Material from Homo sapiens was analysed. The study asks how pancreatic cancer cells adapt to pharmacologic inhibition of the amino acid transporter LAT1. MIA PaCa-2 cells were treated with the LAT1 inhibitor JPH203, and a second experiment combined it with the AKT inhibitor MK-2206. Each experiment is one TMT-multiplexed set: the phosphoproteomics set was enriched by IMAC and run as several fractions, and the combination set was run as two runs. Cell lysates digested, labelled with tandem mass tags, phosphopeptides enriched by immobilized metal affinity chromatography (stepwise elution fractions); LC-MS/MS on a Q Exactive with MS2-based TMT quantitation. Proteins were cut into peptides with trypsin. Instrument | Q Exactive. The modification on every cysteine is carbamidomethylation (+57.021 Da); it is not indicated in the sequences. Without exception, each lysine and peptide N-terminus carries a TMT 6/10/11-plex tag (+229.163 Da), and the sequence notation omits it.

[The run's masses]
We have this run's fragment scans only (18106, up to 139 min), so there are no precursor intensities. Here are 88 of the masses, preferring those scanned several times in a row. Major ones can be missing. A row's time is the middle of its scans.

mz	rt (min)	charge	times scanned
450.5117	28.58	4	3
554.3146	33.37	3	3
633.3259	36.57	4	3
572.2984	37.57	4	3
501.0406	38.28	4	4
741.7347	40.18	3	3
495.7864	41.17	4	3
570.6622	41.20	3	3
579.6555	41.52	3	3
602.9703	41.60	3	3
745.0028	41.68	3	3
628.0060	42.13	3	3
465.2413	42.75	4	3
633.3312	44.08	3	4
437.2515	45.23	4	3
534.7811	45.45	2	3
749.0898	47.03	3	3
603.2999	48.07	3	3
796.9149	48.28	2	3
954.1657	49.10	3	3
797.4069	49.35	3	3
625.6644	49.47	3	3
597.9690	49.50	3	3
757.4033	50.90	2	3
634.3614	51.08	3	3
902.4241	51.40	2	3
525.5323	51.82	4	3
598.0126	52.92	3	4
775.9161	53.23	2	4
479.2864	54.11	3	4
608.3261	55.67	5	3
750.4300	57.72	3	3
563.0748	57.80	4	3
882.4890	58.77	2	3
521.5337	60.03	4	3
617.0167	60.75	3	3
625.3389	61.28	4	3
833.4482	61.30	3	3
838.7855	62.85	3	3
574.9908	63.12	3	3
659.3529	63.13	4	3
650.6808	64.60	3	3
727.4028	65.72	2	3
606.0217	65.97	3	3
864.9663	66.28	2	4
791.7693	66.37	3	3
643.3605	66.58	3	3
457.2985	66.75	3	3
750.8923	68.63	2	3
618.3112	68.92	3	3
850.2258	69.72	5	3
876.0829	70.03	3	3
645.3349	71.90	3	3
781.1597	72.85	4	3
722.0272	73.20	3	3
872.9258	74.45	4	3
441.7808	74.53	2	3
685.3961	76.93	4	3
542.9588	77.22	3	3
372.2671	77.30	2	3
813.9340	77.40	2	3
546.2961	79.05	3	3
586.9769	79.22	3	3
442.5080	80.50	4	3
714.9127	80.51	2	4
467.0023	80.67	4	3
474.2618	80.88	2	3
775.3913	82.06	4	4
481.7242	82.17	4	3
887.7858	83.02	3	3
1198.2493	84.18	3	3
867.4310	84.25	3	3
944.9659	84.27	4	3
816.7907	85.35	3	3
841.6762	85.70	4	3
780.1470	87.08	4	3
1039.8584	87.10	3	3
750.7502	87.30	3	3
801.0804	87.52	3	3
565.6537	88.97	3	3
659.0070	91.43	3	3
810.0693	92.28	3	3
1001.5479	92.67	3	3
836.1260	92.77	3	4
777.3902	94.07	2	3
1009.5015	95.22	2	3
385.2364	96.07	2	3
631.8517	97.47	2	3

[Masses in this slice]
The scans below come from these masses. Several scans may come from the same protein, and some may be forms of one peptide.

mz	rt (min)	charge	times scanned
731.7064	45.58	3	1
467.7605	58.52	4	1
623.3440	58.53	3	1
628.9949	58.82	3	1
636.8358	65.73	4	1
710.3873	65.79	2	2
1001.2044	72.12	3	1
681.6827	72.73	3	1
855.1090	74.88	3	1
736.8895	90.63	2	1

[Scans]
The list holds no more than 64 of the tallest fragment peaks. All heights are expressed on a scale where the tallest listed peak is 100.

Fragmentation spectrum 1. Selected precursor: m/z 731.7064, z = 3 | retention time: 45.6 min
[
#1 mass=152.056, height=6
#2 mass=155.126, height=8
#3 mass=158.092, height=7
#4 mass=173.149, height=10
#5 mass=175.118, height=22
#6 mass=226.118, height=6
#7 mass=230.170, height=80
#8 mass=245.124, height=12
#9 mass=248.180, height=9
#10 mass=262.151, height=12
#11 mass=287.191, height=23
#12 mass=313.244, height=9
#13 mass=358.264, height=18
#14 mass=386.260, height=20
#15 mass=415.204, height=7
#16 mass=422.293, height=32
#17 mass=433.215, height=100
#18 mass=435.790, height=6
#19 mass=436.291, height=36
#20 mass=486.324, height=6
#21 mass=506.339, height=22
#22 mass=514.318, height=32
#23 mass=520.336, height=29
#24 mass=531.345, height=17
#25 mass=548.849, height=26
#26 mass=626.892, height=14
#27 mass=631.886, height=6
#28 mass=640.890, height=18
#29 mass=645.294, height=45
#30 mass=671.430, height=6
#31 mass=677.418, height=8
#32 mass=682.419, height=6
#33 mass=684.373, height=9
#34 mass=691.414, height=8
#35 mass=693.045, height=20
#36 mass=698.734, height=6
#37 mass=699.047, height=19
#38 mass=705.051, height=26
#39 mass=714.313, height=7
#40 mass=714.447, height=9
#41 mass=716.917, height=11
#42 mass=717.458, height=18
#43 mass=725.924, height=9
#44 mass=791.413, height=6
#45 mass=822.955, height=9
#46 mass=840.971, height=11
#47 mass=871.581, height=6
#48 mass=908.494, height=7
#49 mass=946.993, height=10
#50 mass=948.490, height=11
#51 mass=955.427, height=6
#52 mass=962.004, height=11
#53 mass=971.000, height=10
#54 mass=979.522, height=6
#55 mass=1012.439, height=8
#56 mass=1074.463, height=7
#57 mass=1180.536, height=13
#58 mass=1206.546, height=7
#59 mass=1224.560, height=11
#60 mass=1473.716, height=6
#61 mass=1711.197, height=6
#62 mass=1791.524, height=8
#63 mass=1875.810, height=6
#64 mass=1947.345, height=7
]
Shortlist: {"GVQKPAGPSTS(+79.97)PDGNSR": "95%"}
Peak identities: {"y1-NH3": 158.092, "y1": 175.118, "int PAG": 226.118, "intact tag": 230.170, "y2-NH3": 245.124, "y2": 262.151, "b1": 287.191, "a2": 358.264, "b2": 386.260, "y4-H2O": 415.204, "y4": 433.215, "b4²⁺": 436.291, "a3": 486.324, "b3": 514.318, "b6²⁺": 520.336, "b7²⁺": 548.849, "b9-H2O²⁺": 631.886, "b9²⁺": 640.890, "y6": 645.294, "b10²⁺": 691.414, "precursor-H3PO4³⁺": 699.047, "y7-H3PO4": 714.313, "b11-H3PO4²⁺": 725.924, "y14-H3PO4²⁺": 791.413, "b4": 871.581, "y13-H3PO4": 1224.560}

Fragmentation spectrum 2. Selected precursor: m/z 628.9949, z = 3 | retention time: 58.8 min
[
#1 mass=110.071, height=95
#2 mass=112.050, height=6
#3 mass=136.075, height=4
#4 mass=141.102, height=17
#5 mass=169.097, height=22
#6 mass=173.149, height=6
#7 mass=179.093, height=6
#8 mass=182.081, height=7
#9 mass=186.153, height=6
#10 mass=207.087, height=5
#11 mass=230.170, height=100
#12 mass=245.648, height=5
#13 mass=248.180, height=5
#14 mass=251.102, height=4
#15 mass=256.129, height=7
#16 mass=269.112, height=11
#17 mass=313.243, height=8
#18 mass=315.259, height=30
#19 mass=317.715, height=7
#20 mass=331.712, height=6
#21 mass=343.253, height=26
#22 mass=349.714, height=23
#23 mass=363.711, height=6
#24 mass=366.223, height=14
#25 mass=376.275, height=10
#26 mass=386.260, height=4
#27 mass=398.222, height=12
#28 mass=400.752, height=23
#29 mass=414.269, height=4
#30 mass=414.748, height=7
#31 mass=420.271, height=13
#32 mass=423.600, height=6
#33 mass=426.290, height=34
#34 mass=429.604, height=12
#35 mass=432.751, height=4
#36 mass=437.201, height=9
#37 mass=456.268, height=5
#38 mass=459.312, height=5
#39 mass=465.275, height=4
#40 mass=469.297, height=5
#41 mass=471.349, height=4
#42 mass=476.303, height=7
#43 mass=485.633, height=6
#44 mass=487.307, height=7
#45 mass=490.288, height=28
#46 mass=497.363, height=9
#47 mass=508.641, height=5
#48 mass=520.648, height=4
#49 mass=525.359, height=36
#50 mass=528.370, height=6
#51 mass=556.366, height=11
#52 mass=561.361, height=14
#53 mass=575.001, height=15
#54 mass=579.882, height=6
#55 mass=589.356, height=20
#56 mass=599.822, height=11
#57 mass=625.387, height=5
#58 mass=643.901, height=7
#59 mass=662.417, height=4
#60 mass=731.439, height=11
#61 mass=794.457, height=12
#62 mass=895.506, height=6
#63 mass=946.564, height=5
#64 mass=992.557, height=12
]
Shortlist: {"IM(+15.99)VHS(+79.97)PTKPASY": "99%"}
Peak identities: {"imm. H": 110.071, "imm. Y": 136.075, "y1": 182.081, "intact tag": 230.170, "y2-H2O": 251.102, "int PAS": 256.129, "y2": 269.112, "a1": 315.259, "b1": 343.253, "b4²⁺": 363.711, "b5-H3PO4²⁺": 398.222, "b2-CH4SO": 426.290, "y4": 437.201, "b2": 490.288, "b3-CH4SO": 525.359, "int PTK": 556.366, "a3": 561.361, "b3": 589.356, "y9-H3PO4²⁺": 599.822, "b4-CH4SO": 662.417, "y5": 794.457, "y6": 895.506, "y7": 992.557}

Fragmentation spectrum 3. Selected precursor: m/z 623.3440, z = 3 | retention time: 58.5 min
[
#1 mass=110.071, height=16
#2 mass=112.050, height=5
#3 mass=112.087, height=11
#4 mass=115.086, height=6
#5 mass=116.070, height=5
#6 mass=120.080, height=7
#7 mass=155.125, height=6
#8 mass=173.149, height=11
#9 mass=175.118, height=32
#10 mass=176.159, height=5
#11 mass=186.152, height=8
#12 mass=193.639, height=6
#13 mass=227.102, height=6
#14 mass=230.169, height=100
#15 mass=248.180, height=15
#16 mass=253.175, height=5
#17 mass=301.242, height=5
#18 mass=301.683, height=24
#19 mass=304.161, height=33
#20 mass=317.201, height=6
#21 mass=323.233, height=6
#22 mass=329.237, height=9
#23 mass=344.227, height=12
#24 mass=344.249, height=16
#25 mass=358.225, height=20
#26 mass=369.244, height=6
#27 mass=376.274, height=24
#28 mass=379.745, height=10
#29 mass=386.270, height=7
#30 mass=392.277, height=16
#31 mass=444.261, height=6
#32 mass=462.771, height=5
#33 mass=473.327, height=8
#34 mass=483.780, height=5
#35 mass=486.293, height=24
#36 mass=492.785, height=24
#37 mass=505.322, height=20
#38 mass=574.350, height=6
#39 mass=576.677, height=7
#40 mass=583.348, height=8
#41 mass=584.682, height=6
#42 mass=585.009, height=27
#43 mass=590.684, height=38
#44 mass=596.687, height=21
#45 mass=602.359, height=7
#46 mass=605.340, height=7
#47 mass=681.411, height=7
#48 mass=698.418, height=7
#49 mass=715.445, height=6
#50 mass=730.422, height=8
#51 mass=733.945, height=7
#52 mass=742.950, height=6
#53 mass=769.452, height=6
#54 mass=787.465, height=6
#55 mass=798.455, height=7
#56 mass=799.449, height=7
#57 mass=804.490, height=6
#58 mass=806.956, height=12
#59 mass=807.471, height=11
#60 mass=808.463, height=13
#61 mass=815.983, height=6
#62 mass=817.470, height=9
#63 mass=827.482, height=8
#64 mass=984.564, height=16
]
Shortlist: {"RFS(+79.97)LAPPKEER": "99%"}
Peak identities: {"imm. R-NH3": 112.087, "imm. F": 120.080, "y1": 175.118, "b1²⁺": 193.639, "intact tag": 230.169, "b3-H3PO4²⁺": 301.683, "y2": 304.161, "b4-H3PO4²⁺": 358.225, "b1": 386.270, "y5²⁺": 444.261, "y6-H2O²⁺": 483.780, "y6²⁺": 492.785, "precursor-H3PO4³⁺": 590.684, "b3-H3PO4": 602.359, "int PPKE": 681.411, "b4-H3PO4": 715.445, "b9-H3PO4²⁺": 733.945, "y6": 984.564}

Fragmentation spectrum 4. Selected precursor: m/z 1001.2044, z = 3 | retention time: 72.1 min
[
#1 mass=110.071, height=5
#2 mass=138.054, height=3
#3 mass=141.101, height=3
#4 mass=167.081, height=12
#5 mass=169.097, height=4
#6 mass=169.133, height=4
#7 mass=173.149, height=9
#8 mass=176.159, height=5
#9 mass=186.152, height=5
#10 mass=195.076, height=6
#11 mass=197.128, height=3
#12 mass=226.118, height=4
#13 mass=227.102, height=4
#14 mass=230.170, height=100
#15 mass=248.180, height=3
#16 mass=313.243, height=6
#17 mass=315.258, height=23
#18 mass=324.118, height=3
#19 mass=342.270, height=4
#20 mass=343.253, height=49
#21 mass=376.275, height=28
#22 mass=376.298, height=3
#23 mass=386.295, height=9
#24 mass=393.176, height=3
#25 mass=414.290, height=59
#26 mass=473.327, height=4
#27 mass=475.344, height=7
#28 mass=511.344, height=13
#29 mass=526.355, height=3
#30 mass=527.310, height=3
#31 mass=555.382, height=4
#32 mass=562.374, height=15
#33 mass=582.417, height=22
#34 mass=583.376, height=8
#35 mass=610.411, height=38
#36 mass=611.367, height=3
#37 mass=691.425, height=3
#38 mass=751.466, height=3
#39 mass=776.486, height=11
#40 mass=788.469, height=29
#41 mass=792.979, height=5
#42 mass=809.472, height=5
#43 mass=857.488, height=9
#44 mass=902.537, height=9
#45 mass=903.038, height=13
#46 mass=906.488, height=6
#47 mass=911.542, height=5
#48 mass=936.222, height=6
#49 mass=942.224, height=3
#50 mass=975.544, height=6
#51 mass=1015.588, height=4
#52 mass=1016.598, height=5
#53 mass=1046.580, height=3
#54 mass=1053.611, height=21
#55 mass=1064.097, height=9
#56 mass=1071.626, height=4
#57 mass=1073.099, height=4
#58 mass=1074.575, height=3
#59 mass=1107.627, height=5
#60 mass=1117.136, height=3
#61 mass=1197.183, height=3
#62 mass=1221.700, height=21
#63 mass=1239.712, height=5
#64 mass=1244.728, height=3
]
Shortlist: {"LAPVPS(+79.97)PEPQKPAPVS(+79.97)PESVK": "99%"}
Peak identities: {"int AP-CO": 141.101, "int AP": 169.097, "int PV-CO": 169.133, "int PV": 197.128, "int PQ": 226.118, "int PE": 227.102, "intact tag": 230.170, "a1": 315.258, "b1": 343.253, "y1": 376.275, "a2": 386.295, "b2": 414.290, "y2": 475.344, "b3": 511.344, "int KPA": 526.355, "y8-H3PO4²⁺": 527.310, "y3": 562.374, "a4": 582.417, "int PQK": 583.376, "b4": 610.411, "int PQKPA": 751.466, "b6-H3PO4": 776.486, "y5": 788.469, "b11-H3PO4²⁺": 792.979, "int PEPQK": 809.472, "y6-H3PO4": 857.488, "y13-H3PO4²⁺": 902.537, "y13-H3PO4²⁺ iso1": 903.038, "y15-H3PO4²⁺": 1015.588, "y8-H3PO4": 1053.611, "y10-H3PO4": 1221.700}

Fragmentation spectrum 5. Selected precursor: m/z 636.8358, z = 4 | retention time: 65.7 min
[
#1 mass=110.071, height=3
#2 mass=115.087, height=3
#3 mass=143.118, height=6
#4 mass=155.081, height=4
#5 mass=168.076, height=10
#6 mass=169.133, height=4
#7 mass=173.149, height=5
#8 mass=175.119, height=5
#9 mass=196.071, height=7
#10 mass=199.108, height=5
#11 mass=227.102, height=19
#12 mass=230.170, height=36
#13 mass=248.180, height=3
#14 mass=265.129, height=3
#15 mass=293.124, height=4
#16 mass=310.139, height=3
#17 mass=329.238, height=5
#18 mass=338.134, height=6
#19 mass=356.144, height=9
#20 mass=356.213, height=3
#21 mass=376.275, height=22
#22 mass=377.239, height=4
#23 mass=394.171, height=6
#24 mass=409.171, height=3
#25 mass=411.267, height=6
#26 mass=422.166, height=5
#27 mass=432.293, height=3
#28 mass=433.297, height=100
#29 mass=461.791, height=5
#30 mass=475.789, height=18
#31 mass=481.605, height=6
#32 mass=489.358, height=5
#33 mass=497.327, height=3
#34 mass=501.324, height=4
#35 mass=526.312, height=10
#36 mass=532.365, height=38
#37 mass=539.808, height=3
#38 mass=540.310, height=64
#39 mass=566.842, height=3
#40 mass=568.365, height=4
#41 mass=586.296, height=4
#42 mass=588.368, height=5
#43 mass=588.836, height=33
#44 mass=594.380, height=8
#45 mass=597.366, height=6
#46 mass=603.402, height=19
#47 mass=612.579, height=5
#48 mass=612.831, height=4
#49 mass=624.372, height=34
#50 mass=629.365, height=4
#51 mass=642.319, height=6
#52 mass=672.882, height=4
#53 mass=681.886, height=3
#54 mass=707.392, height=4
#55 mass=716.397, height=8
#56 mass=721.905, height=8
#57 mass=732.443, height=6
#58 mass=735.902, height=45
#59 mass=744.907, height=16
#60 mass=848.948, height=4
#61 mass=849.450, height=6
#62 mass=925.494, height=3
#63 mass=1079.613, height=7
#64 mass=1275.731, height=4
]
Shortlist: {"FSKEEPVS(+79.97)SGPEEAVGK": "55%", "FSKEEPVSS(+79.97)GPEEAVGK": "40%"}
Peak identities (top candidate): {"int GP": 155.081, "int EP-CO": 199.108, "int EP": 227.102, "intact tag": 230.170, "int EEP-H2O": 338.134, "int EEP": 356.144, "y1": 376.275, "b1": 377.239, "b3²⁺": 411.267, "y2": 433.297, "b4²⁺": 475.789, "y3": 532.365, "b5²⁺": 540.310, "b6²⁺": 588.836, "y4": 603.402, "b7-H2O²⁺": 629.365, "b8-H3PO4²⁺": 672.882, "b9-H3PO4²⁺": 716.397, "y5": 732.443, "b10-H3PO4²⁺": 744.907, "b5": 1079.613, "b7": 1275.731}

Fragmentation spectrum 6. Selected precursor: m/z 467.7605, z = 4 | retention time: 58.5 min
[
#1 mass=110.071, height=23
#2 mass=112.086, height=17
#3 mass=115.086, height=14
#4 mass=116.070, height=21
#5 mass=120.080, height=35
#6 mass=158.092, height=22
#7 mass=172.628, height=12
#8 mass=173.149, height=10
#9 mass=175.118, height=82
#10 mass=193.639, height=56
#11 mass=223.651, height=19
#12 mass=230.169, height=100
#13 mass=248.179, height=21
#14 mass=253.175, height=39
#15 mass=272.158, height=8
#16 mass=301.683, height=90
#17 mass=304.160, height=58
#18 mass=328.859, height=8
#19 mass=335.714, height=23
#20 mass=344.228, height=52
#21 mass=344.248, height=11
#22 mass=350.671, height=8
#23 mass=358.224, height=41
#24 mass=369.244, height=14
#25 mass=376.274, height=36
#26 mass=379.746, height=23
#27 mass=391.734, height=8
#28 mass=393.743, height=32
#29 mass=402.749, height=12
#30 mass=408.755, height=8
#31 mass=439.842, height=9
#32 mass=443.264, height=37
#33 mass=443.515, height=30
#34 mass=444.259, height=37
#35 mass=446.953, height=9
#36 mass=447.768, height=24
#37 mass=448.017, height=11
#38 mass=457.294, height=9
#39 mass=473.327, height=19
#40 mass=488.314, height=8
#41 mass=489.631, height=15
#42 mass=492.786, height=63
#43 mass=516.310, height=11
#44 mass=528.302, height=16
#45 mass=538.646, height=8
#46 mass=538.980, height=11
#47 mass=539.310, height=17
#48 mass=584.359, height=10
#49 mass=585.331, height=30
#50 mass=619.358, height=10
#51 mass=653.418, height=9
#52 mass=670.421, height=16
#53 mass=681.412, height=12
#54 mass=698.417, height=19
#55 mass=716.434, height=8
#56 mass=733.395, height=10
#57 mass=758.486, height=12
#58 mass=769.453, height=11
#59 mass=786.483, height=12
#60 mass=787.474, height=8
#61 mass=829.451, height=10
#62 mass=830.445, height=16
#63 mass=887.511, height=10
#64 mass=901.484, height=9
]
Same neutral mass as scan 3, at another charge and at about the same time. The peaks in common include that scan's b1²⁺, y1, y2, y5²⁺ and y6²⁺.
Shortlist: {"RFS(+79.97)LAPPKEER": "99%"}
Peak identities: {"imm. R-NH3": 112.086, "imm. F": 120.080, "y1-NH3": 158.092, "y1": 175.118, "b1²⁺": 193.639, "intact tag": 230.169, "b3-H3PO4²⁺": 301.683, "y2": 304.160, "y6³⁺": 328.859, "b3²⁺": 350.671, "b4-H3PO4²⁺": 358.224, "b5-H3PO4²⁺": 393.743, "precursor-H3PO4⁴⁺": 443.264, "precursor-H3PO4⁴⁺ iso1": 443.515, "y5²⁺": 444.259, "y6²⁺": 492.786, "b2-NH3": 516.310, "y7²⁺": 528.302, "int PKE": 584.359, "y9-H3PO4²⁺": 619.358, "int PPKE": 681.412, "b5-H3PO4": 786.483, "y5": 887.511}

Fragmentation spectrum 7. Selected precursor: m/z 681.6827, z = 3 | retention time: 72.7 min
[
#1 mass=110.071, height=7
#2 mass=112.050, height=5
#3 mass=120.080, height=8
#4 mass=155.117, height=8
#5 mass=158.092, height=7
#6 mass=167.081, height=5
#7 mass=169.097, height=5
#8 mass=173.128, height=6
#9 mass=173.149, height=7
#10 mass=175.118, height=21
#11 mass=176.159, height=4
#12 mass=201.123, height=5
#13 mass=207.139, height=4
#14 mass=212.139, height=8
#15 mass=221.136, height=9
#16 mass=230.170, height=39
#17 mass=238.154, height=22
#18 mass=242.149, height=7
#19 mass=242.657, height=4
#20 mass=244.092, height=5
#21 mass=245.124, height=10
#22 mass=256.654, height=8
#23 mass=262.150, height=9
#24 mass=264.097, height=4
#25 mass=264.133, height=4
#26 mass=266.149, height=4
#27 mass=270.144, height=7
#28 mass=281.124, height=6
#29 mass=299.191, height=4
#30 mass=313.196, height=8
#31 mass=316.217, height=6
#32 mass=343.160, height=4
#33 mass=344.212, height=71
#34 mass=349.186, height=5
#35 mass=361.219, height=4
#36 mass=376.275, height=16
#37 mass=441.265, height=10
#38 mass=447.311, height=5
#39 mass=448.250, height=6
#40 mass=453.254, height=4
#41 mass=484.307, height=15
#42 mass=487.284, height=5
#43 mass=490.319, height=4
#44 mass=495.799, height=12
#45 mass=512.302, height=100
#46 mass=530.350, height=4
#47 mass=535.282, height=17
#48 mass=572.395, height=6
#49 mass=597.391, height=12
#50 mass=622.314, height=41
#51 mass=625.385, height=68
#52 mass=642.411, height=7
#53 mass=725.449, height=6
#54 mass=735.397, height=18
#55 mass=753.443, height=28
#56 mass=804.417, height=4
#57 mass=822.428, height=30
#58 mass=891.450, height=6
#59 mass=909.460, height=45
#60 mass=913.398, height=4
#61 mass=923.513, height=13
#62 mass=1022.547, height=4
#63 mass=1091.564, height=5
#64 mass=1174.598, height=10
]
Shortlist: {"NPALQTS(+79.97)LSSLSSSVSR": "70%", "NPALQT(+79.97)SLSSLSSSVSR": "25%"}
Peak identities (top candidate): {"y1-NH3": 158.092, "int PA": 169.097, "int LS-CO": 173.128, "y1": 175.118, "int LS": 201.123, "intact tag": 230.170, "int LQ": 242.149, "y2-NH3": 245.124, "y2": 262.150, "a1": 316.217, "b1": 344.212, "y3": 361.219, "b2": 441.265, "y4": 448.250, "a3": 484.307, "b3": 512.302, "y5": 535.282, "a4": 597.391, "y6": 622.314, "b4": 625.385, "a5": 725.449, "y7": 735.397, "b5": 753.443, "y8-H2O": 804.417, "y8": 822.428, "y9-H2O": 891.450, "y9": 909.460, "b7-H3PO4": 923.513, "y10": 1022.547, "y11-H3PO4": 1091.564}

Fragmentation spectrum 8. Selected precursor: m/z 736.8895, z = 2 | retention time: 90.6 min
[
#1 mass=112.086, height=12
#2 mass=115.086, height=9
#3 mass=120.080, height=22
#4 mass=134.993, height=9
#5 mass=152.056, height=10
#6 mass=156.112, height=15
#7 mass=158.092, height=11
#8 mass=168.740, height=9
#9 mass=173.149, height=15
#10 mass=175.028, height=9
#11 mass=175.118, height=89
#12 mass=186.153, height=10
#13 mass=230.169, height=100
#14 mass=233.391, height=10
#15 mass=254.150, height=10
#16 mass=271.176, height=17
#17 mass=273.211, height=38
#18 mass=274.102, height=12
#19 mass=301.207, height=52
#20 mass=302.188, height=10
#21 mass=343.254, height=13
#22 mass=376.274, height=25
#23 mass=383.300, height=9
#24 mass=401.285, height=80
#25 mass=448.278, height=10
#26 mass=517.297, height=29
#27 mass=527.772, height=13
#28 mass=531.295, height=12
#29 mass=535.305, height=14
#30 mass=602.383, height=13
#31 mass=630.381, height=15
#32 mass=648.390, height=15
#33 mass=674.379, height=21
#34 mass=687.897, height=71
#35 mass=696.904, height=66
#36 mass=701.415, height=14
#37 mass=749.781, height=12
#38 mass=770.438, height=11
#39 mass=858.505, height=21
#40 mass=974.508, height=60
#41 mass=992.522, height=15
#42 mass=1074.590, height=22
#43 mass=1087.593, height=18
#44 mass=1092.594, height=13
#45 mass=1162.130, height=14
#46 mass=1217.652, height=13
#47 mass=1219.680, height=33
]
Shortlist: {"AFS(+79.97)LASADLLR": "98%"}
Peak identities: {"imm. R-NH3": 112.086, "imm. F": 120.080, "y1-NH3": 158.092, "y1": 175.118, "intact tag": 230.169, "y2-NH3": 271.176, "a1": 273.211, "int SAD": 274.102, "b1": 301.207, "y3": 401.285, "b2": 448.278, "b3-H3PO4": 517.297, "b4-H3PO4": 630.381, "y6": 674.379, "precursor-H3PO4²⁺": 687.897, "b5-H3PO4": 701.415, "y8": 858.505, "b8-H3PO4": 974.508, "y10-H3PO4": 1074.590, "b9-H3PO4": 1087.593}

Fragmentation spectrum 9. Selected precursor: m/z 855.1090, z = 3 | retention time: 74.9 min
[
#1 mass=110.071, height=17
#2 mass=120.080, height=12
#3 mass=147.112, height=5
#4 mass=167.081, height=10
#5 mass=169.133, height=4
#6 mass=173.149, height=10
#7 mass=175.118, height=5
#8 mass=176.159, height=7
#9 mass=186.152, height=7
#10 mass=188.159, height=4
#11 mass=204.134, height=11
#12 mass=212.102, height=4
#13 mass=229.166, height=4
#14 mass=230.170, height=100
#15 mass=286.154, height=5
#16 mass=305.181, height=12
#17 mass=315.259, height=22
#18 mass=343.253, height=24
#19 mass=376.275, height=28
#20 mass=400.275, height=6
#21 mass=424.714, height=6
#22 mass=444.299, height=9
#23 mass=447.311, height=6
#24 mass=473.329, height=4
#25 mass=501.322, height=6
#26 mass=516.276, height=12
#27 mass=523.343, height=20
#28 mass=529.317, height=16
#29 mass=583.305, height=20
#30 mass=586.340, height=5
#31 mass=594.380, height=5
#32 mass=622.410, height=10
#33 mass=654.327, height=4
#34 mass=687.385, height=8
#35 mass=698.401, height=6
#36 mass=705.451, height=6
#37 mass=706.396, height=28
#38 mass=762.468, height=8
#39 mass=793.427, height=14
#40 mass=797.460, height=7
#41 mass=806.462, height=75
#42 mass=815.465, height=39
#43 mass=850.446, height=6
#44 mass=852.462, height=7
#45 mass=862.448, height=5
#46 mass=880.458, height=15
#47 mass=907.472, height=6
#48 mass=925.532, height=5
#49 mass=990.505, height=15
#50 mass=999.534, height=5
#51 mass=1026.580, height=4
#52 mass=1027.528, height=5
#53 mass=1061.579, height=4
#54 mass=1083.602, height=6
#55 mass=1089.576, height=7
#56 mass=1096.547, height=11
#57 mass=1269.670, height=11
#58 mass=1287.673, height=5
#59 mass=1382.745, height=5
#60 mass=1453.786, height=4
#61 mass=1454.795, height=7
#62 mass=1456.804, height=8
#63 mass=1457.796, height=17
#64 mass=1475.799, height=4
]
Shortlist: {"THDHQLESSLS(+79.97)PVEVFAK selected as M+1": "30%", "THDHQLES(+79.97)SLSPVEVFAK selected as M+1": "5%", "THDHQLESS(+79.97)LSPVEVFAK selected as M+1": "5%"}
Peak identities (top candidate): {"imm. H": 110.071, "imm. F": 120.080, "intact tag": 230.170, "y1": 376.275, "b5²⁺": 424.714, "y2": 447.311, "b3": 583.305, "y3": 594.380, "y15²⁺": 990.505}

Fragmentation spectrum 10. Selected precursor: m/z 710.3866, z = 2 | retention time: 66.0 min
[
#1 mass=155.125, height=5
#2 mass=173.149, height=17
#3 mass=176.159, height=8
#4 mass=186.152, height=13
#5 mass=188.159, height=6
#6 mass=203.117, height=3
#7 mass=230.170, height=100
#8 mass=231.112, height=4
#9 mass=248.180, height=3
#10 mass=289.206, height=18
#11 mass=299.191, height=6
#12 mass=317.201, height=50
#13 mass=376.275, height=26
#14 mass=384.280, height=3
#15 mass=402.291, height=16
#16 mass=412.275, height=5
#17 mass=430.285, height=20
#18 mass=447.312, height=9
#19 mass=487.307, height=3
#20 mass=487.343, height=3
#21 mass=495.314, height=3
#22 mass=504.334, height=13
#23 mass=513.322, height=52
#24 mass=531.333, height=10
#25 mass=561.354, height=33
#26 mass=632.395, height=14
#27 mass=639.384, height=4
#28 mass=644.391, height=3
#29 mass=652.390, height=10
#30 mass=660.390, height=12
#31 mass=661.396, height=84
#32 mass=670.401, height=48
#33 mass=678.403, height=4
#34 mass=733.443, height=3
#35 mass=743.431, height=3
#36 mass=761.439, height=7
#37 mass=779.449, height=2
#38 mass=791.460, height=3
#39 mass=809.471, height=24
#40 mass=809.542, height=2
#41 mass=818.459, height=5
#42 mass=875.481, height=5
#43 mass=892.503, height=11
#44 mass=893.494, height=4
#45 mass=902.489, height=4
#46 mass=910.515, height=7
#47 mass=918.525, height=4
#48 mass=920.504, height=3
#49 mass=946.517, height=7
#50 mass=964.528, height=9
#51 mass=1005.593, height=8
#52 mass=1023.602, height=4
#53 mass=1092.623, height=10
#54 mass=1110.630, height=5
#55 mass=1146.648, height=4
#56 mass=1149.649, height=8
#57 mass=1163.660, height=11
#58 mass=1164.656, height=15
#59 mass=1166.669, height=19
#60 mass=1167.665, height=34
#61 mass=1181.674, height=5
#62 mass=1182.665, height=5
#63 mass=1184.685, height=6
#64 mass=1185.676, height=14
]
Shortlist: {"SLTFT(+79.97)GGAK": "75%", "SLT(+79.97)FTGGAK": "25%"}
Peak identities (top candidate): {"intact tag": 230.170, "a1": 289.206, "b1": 317.201, "y1": 376.275, "a2": 402.291, "b2-H2O": 412.275, "b2": 430.285, "y2": 447.312, "y3-NH3": 487.307, "y3": 504.334, "b3-H2O": 513.322, "b3": 531.333, "y4": 561.354, "y5-H3PO4": 644.391, "b4-H2O": 660.390, "precursor-H3PO4²⁺": 661.396, "b4": 678.403, "b5-H3PO4": 761.439, "y6-H3PO4": 791.460, "b6-H3PO4": 818.459, "b7-H3PO4": 875.481, "y7-H3PO4": 892.503, "b8-H3PO4": 946.517, "y8-H3PO4": 1005.593}

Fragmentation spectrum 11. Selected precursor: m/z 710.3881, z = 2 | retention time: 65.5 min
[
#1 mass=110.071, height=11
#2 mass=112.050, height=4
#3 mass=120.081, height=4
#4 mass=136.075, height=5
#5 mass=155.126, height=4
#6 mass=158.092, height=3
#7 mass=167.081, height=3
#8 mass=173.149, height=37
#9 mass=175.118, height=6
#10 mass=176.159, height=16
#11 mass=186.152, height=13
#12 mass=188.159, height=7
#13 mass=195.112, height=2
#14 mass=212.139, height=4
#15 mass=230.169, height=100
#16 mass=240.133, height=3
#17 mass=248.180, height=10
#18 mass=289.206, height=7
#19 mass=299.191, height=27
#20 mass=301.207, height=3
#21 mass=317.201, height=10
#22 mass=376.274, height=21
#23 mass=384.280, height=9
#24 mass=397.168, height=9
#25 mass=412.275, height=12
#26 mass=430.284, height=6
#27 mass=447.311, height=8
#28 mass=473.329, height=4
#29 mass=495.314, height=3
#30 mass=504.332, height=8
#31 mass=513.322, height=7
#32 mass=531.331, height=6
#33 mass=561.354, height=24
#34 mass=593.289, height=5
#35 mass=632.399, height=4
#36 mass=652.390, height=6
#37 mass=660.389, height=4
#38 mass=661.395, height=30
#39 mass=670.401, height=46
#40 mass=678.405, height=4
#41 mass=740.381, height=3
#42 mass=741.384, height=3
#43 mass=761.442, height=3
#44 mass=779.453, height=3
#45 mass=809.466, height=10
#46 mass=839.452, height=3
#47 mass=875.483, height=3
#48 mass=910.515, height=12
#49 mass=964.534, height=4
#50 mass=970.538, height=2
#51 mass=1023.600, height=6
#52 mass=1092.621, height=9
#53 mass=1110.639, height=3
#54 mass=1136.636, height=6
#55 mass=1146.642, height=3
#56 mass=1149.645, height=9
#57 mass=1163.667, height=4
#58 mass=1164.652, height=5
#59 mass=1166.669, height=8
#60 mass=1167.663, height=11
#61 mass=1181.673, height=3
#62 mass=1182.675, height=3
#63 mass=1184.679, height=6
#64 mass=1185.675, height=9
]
Shortlist: {"S(+79.97)LTFTGGAK": "99%"}
Peak identities: {"imm. F": 120.081, "intact tag": 230.169, "y1": 376.274, "b1": 397.168, "b2-H3PO4": 412.275, "y2-NH3": 430.284, "y2": 447.311, "y3": 504.332, "b3-H3PO4": 513.322, "y4": 561.354, "b3-H2O": 593.289, "b4-H3PO4": 660.389, "precursor-H3PO4²⁺": 661.395, "b5-H3PO4": 761.442, "y6": 809.466, "b7-H3PO4": 875.483, "y7": 910.515, "y8": 1023.600}

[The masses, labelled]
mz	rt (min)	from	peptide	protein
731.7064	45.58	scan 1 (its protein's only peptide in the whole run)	GVQKPAGPSTS(+79.97)PDGNSR	PRAG1 (rests on one peptide)
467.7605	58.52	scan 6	RFS(+79.97)LAPPKEER	CCDC88C
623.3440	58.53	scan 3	RFS(+79.97)LAPPKEER	CCDC88C
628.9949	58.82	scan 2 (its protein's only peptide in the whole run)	IM(+15.99)VHS(+79.97)PTKPASY	MYSM1 (rests on one peptide)
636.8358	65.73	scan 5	FSKEEPVS(+79.97)SGPEEAVGK (site uncertain)	NOP56
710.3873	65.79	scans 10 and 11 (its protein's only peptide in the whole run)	S(+79.97)LTFTGGAK	RASSF8 (rests on one peptide)
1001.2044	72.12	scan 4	LAPVPS(+79.97)PEPQKPAPVS(+79.97)PESVK	CHAMP1
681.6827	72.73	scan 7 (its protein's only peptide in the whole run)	NPALQTS(+79.97)LSSLSSSVSR (site uncertain)	ZDHHC8 (rests on one peptide)
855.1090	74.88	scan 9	THDHQLESSLS(+79.97)PVEVFAK selected as M+1 (only a guess)	DSN1, if the peptide is right
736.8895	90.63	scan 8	AFS(+79.97)LASADLLR	CCDC88C

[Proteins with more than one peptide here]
- Scans 3, 6 and 8: 2 peptides of Protein Daple (CCDC88C, Q9P219). These scans cover residues 1804-1814 and 1885-1895 of its 2028 residues.